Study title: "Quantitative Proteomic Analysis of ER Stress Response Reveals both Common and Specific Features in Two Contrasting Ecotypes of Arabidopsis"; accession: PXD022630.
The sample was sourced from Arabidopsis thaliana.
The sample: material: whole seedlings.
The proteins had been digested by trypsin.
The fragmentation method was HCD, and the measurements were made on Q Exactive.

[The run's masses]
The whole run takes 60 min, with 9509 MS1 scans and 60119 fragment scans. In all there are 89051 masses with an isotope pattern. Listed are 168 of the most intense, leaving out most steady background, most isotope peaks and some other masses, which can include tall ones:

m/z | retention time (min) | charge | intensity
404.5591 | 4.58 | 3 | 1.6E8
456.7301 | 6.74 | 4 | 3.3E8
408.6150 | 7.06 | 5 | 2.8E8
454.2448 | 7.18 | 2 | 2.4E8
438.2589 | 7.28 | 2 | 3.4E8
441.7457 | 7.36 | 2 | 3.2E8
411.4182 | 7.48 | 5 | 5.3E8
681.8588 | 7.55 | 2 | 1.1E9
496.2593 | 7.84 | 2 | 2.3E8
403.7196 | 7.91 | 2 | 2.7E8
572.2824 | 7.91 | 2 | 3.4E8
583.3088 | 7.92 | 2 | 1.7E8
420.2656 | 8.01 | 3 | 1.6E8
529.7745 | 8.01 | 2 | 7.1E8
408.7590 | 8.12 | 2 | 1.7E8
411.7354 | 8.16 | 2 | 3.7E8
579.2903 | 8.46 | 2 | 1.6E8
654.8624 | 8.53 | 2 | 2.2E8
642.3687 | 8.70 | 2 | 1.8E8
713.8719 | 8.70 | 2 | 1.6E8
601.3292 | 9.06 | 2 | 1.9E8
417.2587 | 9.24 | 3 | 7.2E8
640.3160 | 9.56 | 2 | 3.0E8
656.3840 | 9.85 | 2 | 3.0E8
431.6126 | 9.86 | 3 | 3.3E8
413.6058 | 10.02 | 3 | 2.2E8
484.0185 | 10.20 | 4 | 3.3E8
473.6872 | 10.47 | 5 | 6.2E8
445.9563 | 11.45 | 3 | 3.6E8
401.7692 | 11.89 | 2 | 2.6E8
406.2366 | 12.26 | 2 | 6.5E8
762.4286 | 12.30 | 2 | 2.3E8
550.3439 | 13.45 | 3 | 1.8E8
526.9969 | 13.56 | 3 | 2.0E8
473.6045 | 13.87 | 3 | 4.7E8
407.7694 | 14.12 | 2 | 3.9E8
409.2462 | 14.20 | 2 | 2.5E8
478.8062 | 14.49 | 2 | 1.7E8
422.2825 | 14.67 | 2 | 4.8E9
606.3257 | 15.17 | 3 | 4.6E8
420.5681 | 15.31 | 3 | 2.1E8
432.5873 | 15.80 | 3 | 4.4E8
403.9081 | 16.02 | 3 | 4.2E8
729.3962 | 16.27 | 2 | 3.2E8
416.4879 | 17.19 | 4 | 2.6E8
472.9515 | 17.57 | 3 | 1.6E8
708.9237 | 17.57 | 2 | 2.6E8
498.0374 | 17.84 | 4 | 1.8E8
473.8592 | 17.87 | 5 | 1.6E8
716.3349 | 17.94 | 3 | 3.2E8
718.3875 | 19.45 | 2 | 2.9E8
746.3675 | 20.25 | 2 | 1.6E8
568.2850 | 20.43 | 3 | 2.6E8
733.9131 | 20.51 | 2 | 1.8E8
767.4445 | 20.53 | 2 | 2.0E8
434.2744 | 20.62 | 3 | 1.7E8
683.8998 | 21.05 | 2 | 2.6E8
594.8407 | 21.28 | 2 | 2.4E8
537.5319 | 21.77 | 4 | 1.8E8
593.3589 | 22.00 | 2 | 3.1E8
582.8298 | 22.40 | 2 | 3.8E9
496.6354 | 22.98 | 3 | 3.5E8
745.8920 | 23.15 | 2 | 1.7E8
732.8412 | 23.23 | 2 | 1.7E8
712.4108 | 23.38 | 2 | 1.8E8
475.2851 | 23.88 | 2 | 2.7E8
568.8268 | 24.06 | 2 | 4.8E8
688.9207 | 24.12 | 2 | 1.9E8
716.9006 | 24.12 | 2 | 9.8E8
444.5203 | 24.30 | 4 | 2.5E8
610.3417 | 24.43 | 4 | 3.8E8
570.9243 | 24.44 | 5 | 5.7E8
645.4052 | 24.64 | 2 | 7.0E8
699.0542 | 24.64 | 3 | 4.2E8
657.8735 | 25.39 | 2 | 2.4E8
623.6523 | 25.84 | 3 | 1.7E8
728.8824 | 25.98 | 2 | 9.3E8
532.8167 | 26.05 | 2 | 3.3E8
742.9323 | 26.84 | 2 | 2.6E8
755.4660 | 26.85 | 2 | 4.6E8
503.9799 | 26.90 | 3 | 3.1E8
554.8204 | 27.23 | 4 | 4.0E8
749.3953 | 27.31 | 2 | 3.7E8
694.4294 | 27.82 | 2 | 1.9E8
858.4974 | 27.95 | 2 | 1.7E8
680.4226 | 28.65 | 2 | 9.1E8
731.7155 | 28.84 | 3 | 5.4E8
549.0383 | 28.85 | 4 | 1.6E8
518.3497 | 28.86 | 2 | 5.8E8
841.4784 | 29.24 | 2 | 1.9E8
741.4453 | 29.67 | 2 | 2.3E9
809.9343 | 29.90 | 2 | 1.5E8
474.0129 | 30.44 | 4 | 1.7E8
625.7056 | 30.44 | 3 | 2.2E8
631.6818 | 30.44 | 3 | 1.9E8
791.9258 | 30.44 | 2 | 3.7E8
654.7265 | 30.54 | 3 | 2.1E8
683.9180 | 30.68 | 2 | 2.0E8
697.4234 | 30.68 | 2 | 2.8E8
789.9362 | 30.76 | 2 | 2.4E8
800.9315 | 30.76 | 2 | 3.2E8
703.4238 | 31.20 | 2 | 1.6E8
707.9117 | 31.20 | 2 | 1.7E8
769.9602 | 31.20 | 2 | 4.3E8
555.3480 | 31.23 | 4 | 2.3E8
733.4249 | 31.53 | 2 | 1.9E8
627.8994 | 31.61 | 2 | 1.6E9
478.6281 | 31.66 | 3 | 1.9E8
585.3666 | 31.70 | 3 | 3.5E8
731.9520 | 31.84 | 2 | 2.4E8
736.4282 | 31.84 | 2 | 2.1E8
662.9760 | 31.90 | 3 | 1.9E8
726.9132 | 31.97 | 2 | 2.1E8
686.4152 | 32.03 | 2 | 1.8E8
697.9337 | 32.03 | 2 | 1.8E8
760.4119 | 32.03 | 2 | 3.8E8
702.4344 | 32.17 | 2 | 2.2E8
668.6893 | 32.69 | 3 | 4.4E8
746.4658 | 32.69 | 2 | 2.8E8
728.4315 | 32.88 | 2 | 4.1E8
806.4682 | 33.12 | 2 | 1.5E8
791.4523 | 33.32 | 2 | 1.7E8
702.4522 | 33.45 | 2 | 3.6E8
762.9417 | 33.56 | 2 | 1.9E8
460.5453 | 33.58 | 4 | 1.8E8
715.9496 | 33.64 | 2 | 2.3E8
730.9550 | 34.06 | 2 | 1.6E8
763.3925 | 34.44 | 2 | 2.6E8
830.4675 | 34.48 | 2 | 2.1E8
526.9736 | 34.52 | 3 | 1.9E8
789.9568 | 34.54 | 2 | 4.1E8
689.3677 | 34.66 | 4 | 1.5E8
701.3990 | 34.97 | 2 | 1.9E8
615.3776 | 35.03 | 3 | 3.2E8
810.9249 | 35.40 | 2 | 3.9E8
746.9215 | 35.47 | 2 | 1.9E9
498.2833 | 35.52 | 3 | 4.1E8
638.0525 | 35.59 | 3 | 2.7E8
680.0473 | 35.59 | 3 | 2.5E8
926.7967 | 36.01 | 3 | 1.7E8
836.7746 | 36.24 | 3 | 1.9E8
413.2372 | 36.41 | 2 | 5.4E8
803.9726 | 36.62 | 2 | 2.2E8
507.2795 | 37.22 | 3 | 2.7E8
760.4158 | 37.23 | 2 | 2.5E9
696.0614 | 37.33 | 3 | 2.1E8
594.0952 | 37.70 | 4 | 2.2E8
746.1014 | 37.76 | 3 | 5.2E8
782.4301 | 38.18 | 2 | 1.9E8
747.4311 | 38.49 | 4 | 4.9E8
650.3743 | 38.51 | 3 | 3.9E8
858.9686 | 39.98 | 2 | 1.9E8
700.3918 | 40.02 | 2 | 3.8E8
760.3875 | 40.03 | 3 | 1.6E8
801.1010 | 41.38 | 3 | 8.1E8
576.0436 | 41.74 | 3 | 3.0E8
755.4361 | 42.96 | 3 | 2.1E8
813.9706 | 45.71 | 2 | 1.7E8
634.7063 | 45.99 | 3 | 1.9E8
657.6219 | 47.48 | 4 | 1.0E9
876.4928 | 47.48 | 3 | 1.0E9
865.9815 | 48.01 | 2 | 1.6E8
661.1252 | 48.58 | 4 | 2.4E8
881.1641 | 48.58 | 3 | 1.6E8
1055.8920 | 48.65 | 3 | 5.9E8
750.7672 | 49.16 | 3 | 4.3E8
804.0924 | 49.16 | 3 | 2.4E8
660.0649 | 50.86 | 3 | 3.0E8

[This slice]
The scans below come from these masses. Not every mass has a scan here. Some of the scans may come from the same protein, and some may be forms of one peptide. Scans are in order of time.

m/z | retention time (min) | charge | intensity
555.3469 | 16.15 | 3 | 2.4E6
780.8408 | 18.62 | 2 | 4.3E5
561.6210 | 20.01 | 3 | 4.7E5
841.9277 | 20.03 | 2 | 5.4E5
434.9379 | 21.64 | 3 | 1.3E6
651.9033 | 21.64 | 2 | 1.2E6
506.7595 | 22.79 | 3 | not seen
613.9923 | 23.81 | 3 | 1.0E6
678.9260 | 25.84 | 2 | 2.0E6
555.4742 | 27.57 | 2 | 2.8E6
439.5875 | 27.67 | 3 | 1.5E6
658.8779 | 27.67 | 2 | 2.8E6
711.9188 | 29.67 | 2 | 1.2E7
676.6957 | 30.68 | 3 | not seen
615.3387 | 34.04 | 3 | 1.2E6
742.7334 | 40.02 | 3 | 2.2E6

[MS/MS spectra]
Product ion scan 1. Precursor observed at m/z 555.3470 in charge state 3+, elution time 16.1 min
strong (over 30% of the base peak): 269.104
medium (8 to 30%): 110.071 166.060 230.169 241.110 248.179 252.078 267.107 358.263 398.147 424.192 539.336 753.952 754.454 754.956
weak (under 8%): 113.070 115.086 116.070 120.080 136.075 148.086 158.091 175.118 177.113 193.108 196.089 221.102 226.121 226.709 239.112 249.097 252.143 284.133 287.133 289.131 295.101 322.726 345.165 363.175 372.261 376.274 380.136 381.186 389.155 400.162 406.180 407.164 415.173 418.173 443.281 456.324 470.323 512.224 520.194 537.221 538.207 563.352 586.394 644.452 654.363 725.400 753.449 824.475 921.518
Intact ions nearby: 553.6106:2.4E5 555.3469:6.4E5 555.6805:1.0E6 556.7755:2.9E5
Matched peaks: y1 +K[+229.1629] (376.274), y2 +Y (539.336), y3 +D (654.363), y4 +A (725.400), y5 +V (824.475), y6 +P (921.518), b2 +[+229.1629]-GK[+229.1629] (644.452), b2²⁺ (322.726), b3²⁺ +V (372.261), b5²⁺ +PV (470.323), b7²⁺ +AD (563.352), y1-H2O (358.263), Y immonium (136.075), tag ion (230.169)
Likeliest peptide: [+229.1629]-GK[+229.1629]VPVADYK[+229.1629]
Certainty: very likely
Source protein: hypothetical protein (AT9943_LOCUS17149, A0A7G2F241)

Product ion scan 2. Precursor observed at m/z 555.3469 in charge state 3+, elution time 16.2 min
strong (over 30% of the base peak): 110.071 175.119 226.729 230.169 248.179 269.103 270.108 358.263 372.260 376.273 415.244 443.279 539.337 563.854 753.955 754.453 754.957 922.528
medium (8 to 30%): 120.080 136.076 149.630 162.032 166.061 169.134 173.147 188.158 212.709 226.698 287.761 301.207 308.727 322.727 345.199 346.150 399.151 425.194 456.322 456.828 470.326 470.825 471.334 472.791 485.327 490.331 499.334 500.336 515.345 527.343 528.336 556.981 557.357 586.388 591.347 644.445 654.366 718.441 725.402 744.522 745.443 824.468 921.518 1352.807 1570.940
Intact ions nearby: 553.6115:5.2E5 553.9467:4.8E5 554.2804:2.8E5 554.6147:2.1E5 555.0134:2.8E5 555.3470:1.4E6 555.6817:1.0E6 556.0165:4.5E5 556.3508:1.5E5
Same precursor as scan 1 and at about the same time. Recurring here: that scan's b3²⁺, b5²⁺, y1, y2, y3, y4, y5 and y6.
Matched peaks: y1 +K[+229.1629] (376.273), y2 +Y (539.337), y3 +D (654.366), y4 +A (725.402), y5 +V (824.468), y6 +P (921.518), b2 +[+229.1629]-GK[+229.1629] (644.445), b2²⁺ (322.727), b3²⁺ +V (372.260), b5²⁺ +PV (470.326), y1-H2O (358.263), Y immonium (136.076), tag ion (230.169)
Likeliest peptide: [+229.1629]-GK[+229.1629]VPVADYK[+229.1629]
Certainty: near certain
Source protein: hypothetical protein (AT9943_LOCUS17149, A0A7G2F241)

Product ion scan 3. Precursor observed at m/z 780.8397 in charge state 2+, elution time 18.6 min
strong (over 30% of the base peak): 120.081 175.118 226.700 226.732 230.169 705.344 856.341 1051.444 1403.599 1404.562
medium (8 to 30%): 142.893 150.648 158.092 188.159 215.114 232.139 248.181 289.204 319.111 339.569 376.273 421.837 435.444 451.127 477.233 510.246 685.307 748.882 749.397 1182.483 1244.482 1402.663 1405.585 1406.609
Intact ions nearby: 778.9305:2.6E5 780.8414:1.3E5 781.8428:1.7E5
Matched peaks: y1 +R (175.118), y2 +G (232.139), y4 +MF (510.246), y7 +C[+57.0215]GE (856.341), y10 +C[+57.0215]ID (1244.482), b2 +[+229.1629]-SC[+57.0215] (477.233), b4 +ID (705.344), b7 +C[+57.0215]GE (1051.444), b8 +M (1182.483), y1-NH3 (158.092), y2-NH3 (215.114), a1 (289.204), F immonium (120.081), tag ion (230.169)
Likeliest peptide: [+229.1629]-SC[+57.0215]IDC[+57.0215]GEMFGR
Certainty: near certain
Source protein: U1-type domain-containing protein (Q8LFS1)

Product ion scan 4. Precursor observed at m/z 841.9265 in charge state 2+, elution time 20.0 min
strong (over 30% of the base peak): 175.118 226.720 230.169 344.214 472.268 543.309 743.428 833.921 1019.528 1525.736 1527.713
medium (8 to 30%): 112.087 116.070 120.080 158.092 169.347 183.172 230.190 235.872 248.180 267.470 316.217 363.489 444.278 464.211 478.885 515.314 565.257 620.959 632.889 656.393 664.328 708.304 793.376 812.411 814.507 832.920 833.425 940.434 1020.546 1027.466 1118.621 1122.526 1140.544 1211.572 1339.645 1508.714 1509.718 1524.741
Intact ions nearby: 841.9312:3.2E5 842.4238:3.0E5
Matched peaks: y1 +R (175.118), y4 +SSD (464.211), y5 +T (565.257), y6 +V (664.328), y7 +E (793.376), y8 +F (940.434), y9 +S (1027.466), y10 +L (1140.544), y11 +A (1211.572), y12 +Q (1339.645), b1 +[+229.1629]-N (344.214), b2 +Q (472.268), b3 +A (543.309), b4 +L (656.393), b5 +S (743.428), b7 +FE (1019.528), b8 +V (1118.621), b12 (1508.714), y1-NH3 (158.092), y10-H2O (1122.526), a1 (316.217), a2 (444.278), a3 (515.314), prec-H2O²⁺ (832.920), prec-NH3²⁺ (833.425), R-NH3 immonium (112.087), F immonium (120.080), tag ion (230.169), prec-NH3²⁺+i (833.921), b7+i (1020.546)
Likeliest peptide: [+229.1629]-NQALSFEVTSSDR
Certainty: near certain
Source protein: Expansin-A13 (EXPA13, Q9M9P0)

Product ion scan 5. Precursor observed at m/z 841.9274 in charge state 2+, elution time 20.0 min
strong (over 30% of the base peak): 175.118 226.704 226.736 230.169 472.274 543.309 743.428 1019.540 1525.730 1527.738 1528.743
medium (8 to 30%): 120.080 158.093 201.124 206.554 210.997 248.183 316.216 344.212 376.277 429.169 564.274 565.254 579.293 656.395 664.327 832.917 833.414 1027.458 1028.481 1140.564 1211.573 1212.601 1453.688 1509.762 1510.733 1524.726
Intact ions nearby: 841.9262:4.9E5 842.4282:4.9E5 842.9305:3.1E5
Same precursor as scan 4 and at about the same time. The peaks in common include scan 4's b5, b7, y1, y5, y6, y9, y10 and y11.
Matched peaks: y1 +R (175.118), y5 (565.254), y6 +V (664.327), y9 +SFE (1027.458), y10 +L (1140.564), y11 +A (1211.573), b1 +[+229.1629]-N (344.212), b2 +Q (472.274), b3 +A (543.309), b4 +L (656.395), b5 +S (743.428), b7 +FE (1019.540), y1-NH3 (158.093), a1 (316.216), prec-H2O²⁺ (832.917), prec-NH3²⁺ (833.414), int(LS) (201.124), F immonium (120.080), tag ion (230.169)
Likeliest peptide: [+229.1629]-NQALSFEVTSSDR
Certainty: near certain
Source protein: Expansin-A13 (EXPA13, Q9M9P0)

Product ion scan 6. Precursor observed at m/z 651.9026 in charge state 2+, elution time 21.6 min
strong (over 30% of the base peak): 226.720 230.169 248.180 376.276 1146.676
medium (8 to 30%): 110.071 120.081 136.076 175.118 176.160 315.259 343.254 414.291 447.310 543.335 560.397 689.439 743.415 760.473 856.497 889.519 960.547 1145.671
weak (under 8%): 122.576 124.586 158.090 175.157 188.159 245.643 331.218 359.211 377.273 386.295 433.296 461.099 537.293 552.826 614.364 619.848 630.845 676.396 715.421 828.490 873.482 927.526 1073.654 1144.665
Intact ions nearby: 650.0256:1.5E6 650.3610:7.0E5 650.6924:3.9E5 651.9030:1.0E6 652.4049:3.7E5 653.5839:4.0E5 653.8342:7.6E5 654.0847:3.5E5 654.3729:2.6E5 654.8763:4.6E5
Matched peaks: y1 +K[+229.1629] (376.276), y2 +A (447.310), y3 +L (560.397), y4 +E (689.439), y5 +A (760.473), y6 +E (889.519), y7 +A (960.547), b1 +[+229.1629]-L (343.254), b2 +A (414.291), b3 +E (543.335), b5 +AE (743.415), b6 +L (856.497), b7 +A (927.526), a1 (315.259), a2 (386.295), a5 (715.421), tag ion (230.169), y1+i (377.273)
Likeliest peptide: [+229.1629]-LAEAELAK[+229.1629]
Certainty: near certain
Source protein: hypothetical protein (AT9943_LOCUS5713, A0A7G2E7V6)

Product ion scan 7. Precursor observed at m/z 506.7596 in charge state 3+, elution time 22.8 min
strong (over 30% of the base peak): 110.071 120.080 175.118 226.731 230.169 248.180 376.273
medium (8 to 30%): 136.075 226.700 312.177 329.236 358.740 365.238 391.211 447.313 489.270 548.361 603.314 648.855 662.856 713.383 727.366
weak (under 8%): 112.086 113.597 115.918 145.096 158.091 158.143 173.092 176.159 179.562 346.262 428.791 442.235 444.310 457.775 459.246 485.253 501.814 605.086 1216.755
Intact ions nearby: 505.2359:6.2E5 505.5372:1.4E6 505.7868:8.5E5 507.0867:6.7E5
Matched peaks: no assignments
Likeliest peptide: no reliable match

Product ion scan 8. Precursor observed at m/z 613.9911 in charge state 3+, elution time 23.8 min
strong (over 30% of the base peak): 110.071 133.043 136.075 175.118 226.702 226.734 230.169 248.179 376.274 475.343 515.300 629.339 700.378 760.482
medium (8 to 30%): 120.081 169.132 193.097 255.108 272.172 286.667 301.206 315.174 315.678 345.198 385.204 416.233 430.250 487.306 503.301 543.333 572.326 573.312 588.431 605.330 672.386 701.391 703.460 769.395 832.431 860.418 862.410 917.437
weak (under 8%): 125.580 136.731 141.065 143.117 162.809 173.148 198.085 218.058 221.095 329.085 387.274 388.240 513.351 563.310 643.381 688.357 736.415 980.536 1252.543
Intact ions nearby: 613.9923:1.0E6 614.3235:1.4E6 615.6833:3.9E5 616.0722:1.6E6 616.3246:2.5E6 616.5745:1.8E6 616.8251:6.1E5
Matched peaks: y1 +K[+229.1629] (376.274), y2 +V (475.343), y3 +L (588.431), y4 +D (703.460), y5 +G (760.482), y7 +GY (980.536), b1 +[+229.1629]-D (345.198), b2 +A (416.233), b3 +V (515.300), b4 +G (572.326), b5 +G (629.339), b6 +A (700.378), b7 +C[+57.0215] (860.418), b8 +G (917.437), b11 +YGD (1252.543), a2 (388.240), a3 (487.306), a6 (672.386), int(GY-CO) (193.097), int(C[+57.0215]G) (218.058), int(GY) (221.095), int(GDLV) (385.204), C(cam) immonium (133.043), Y immonium (136.075), tag ion (230.169), b6+i (701.391)
Likeliest peptide: [+229.1629]-DAVGGAC[+57.0215]GYGDLVK[+229.1629]
Certainty: near certain
Source protein: Expansin-A13 (EXPA13, Q9M9P0)

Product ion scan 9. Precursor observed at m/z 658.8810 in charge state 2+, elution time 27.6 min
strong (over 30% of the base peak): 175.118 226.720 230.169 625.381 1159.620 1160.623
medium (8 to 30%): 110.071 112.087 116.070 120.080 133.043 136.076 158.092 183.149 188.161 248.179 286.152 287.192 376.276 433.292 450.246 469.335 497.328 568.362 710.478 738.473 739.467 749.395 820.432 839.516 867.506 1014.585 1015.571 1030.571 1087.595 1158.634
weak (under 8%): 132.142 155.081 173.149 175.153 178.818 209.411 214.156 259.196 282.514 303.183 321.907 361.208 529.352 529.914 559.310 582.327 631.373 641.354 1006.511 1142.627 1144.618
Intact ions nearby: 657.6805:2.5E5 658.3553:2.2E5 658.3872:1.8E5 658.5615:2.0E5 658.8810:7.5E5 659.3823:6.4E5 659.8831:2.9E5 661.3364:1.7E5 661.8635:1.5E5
Matched peaks: y1 +R (175.118), y2 +Q (303.183), y3 +F (450.246), y6 +GIE (749.395), y7 +A (820.432), y9 +PL (1030.571), b1 +[+229.1629]-G (287.192), b3 +PL (497.328), b4 +A (568.362), b5 +G (625.381), b6 +I (738.473), b7 +E (867.506), b8 +F (1014.585), b9 +Q (1142.627), y1-NH3 (158.092), y2-NH3 (286.152), a1 (259.196), a3 (469.335), a6 (710.478), a7 (839.516), R-NH3 immonium (112.087), F immonium (120.080), tag ion (230.169), b6+i (739.467)
Likeliest peptide: [+229.1629]-GPLAGIEFQR
Certainty: very likely
Source protein: hypothetical protein (AT9943_LOCUS17149, A0A7G2F241)

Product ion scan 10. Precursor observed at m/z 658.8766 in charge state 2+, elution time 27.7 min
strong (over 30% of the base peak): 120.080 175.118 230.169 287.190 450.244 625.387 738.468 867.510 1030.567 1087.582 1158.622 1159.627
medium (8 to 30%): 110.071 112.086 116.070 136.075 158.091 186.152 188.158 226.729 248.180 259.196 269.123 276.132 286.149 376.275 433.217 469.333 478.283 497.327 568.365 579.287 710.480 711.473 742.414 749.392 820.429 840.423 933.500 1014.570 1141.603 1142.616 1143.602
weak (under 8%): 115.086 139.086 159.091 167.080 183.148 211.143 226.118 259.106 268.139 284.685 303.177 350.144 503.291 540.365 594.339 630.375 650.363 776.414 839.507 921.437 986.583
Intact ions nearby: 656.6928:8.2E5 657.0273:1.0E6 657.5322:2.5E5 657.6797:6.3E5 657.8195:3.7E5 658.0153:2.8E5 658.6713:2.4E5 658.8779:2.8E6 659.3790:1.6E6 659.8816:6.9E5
Same precursor as scan 9 and at about the same time. Recurring here: scan 9's b7, b8, y1, y2, y3, y6, y7 and y9.
Matched peaks: y1 +R (175.118), y2 +Q (303.177), y3 +F (450.244), y4 +E (579.287), y6 +GI (749.392), y7 +A (820.429), y9 +PL (1030.567), b1 +[+229.1629]-G (287.190), b3 +PL (497.327), b4 +A (568.365), b5 +G (625.387), b6 +I (738.468), b7 +E (867.510), b8 +F (1014.570), y1-NH3 (158.091), y2-NH3 (286.149), y3-NH3 (433.217), a1 (259.196), a3 (469.333), a4 (540.365), a6 (710.480), a7 (839.507), a8 (986.583), prec-NH3²⁺ (650.363), int(PL-CO) (183.148), int(PL) (211.143), int(FQ) (276.132), R-NH3 immonium (112.086), F immonium (120.080), tag ion (230.169), a6+i (711.473)
Likeliest peptide: [+229.1629]-GPLAGIEFQR
Certainty: near certain
Source protein: hypothetical protein (AT9943_LOCUS17149, A0A7G2F241)

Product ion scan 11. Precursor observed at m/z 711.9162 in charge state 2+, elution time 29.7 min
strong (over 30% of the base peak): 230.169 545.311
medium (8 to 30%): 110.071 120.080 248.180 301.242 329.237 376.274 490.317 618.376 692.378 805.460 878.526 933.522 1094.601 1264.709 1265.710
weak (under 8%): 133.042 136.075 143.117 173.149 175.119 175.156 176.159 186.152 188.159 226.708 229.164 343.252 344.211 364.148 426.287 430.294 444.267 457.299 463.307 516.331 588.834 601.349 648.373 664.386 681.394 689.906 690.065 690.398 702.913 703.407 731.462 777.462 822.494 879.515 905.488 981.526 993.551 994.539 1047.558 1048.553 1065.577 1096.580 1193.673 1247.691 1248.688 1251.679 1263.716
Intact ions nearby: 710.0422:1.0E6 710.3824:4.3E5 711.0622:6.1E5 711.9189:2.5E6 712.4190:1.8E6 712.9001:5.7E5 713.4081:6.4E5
Matched peaks: y1 +K[+229.1629] (376.274), y2 +N (490.317), y3 +Q (618.376), y4 +L (731.462), y5 +F (878.526), y6 +D (993.551), y7 +T (1094.601), b1 +[+229.1629]-V (329.237), b3 +TD (545.311), b4 +F (692.378), b5 +L (805.460), b6 +Q (933.522), b7 +N (1047.558), y3-NH3 (601.349), a1 (301.242), a4 (664.386), a5 (777.462), prec-H2O²⁺ (702.913), prec-NH3²⁺ (703.407), int(TDF) (364.148), F immonium (120.080), tag ion (230.169), y6+i (994.539), b7+i (1048.553)
Likeliest peptide: [+229.1629]-VTDFLQNK[+229.1629]
Certainty: near certain
Source protein: hypothetical protein (AT9943_LOCUS17149, A0A7G2F241)

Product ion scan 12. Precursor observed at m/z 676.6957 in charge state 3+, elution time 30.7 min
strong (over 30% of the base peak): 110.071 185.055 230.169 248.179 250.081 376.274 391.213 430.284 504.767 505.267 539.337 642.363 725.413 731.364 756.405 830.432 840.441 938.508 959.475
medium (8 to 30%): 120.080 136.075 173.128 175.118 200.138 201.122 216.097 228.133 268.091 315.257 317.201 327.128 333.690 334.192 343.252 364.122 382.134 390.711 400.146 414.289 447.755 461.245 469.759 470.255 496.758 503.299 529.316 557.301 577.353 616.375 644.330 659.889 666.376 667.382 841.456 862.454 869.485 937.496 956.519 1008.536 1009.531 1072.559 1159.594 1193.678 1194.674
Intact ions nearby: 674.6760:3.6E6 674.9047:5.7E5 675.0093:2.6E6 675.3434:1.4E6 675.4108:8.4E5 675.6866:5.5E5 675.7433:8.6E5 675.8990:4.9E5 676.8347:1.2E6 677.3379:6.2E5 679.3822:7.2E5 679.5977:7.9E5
Matched peaks: y1 +R (175.118), y5 (557.301), y6 +S (644.330), y7 +S (731.364), y8 +V (830.432), y9 +E (959.475), y10 +L (1072.559), y11 +S (1159.594), b1 +[+229.1629]-S (317.201), b2 +I (430.284), b4 +PD (642.363), b5 +N (756.405), b6 +I (869.485), b7 +S (956.519), b7-H2O (938.508), int(PDN) (327.128), tag ion (230.169)
Likeliest peptide: [+229.1629]-SIPDNISLEVSSPGVER
Certainty: near certain
Source protein: hypothetical protein (AT9943_LOCUS5713, A0A7G2E7V6)

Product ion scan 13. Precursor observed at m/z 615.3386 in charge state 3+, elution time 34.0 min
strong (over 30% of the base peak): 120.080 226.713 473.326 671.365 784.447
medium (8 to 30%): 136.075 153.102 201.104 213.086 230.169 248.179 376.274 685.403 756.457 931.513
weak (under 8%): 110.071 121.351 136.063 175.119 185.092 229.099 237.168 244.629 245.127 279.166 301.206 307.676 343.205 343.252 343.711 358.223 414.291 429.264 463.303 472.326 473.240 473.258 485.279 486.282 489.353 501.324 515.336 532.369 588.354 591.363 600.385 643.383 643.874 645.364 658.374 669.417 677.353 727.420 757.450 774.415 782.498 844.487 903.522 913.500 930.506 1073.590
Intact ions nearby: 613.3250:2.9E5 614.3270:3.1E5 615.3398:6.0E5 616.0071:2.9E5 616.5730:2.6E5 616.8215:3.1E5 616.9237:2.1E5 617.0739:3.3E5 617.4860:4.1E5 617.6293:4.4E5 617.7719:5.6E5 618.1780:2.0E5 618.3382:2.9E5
Matched peaks: y1 +K[+229.1629] (376.274), y2 +P (473.326), y2²⁺ (237.168), y3 +D (588.354), y4 +P (685.403), y4²⁺ (343.205), y6 +PM (913.500), b2 +[+229.1629]-GA (358.223), b3 +A (429.264), b4 +G (486.282), b7 +AGG (671.365), b8 +L (784.447), b9 +F (931.513), a8 (756.457), a9 (903.522), int(PD-CO) (185.092), int(PM-CO) (201.104), int(PD) (213.086), int(PM) (229.099), int(FP) (245.127), F immonium (120.080), tag ion (230.169), y4²⁺+i (343.711), a8+i (757.450)
Likeliest peptide: [+229.1629]-GAAGAGGLFPMPDPK[+229.1629]
Certainty: near certain
Source protein: Calcium load-activated calcium channel (Q8LDF3)

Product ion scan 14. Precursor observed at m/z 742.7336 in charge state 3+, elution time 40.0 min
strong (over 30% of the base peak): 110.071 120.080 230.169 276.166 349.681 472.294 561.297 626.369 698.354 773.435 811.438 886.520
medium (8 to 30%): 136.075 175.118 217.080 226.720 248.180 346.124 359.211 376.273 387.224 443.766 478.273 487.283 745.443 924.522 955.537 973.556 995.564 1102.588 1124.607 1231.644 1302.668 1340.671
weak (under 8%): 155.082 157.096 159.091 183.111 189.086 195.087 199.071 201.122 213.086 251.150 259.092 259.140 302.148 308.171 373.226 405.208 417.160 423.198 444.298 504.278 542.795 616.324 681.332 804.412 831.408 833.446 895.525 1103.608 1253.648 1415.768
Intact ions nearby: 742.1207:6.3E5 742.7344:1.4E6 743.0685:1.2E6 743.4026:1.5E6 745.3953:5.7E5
Matched peaks: y1 +R (175.118), y2 +T (276.166), y3 +E (405.208), y4 +V (504.278), y5 +G (561.297), y6 +H (698.354), y6²⁺ (349.681), y7 +L (811.438), y8 +L (924.522), y9 +A (995.564), y10 +E (1124.607), y11 +E (1253.648), y12 +S (1340.671), b1 +[+229.1629]-E (359.211), b2 +L (472.294), b4 +PG (626.369), b5 +F (773.435), b6 +I (886.520), b7 +S (973.556), b8 +E (1102.588), b9 +E (1231.644), b10 +A (1302.668), b11 +L (1415.768), b13²⁺ +LH (833.446), y2-NH3 (259.140), y6-NH3 (681.332), b7-H2O (955.537), a2 (444.298), a5 (745.443), int(PG) (155.082), int(GV) (157.096), int(IS-H2O) (183.111), int(SE-CO) (189.086), int(HG) (195.087), int(SE-H2O) (199.071), int(IS) (201.122), int(SE) (217.080), int(LH) (251.150), int(EE) (259.092), int(PGF) (302.148), int(LHG) (308.171), int(SEE) (346.124), int(SEEA) (417.160), int(HGVE) (423.198), H immonium (110.071), F immonium (120.080), tag ion (230.169), b8+i (1103.608)
Likeliest peptide: [+229.1629]-ELPGFISEEALLHGVETR
Certainty: near certain
Source protein: hypothetical protein (AT9943_LOCUS17149, A0A7G2F241)

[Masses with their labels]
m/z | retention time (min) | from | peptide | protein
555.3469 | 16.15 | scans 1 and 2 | [+229.1629]-GK[+229.1629]VPVADYK[+229.1629] | hypothetical protein (A0A7G2F241)
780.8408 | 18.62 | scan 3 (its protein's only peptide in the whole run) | [+229.1629]-SC[+57.0215]IDC[+57.0215]GEMFGR | U1-type domain-containing protein (Q8LFS1) (rests on one peptide)
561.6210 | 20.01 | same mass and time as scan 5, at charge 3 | [+229.1629]-NQALSFEVTSSDR | EXPA13
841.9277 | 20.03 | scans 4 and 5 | [+229.1629]-NQALSFEVTSSDR | EXPA13
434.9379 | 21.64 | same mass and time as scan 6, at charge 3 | [+229.1629]-LAEAELAK[+229.1629] | hypothetical protein (A0A7G2E7V6)
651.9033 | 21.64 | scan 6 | [+229.1629]-LAEAELAK[+229.1629] | hypothetical protein (A0A7G2E7V6)
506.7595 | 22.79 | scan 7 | unlabelled | -
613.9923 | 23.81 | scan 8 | [+229.1629]-DAVGGAC[+57.0215]GYGDLVK[+229.1629] | EXPA13
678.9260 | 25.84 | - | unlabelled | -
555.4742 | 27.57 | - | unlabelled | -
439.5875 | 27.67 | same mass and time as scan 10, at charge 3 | [+229.1629]-GPLAGIEFQR | hypothetical protein (A0A7G2F241)
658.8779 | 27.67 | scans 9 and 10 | [+229.1629]-GPLAGIEFQR | hypothetical protein (A0A7G2F241)
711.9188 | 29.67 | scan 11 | [+229.1629]-VTDFLQNK[+229.1629] | hypothetical protein (A0A7G2F241)
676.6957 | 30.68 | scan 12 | [+229.1629]-SIPDNISLEVSSPGVER | hypothetical protein (A0A7G2E7V6)
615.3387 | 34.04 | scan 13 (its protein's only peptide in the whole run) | [+229.1629]-GAAGAGGLFPMPDPK[+229.1629] | Calcium load-activated calcium channel (Q8LDF3) (rests on one peptide)
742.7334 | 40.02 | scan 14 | [+229.1629]-ELPGFISEEALLHGVETR | hypothetical protein (A0A7G2F241)

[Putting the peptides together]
- Scans 1, 2, 9, 10, 11 and 14: 4 peptides of hypothetical protein (AT9943_LOCUS17149, A0A7G2F241). These scans cover residues 767-775, 852-861, 882-889 and 931-948 of its 1039 residues.
- Scans 4, 5 and 8: 2 peptides of Expansin-A13 (EXPA13, Q9M9P0). These scans cover residues 55-68 and 227-239 of its 266 residues.
- Scans 6 and 12: 2 peptides of hypothetical protein (AT9943_LOCUS5713, A0A7G2E7V6). These scans cover residues 1427-1451 of its 1507 residues.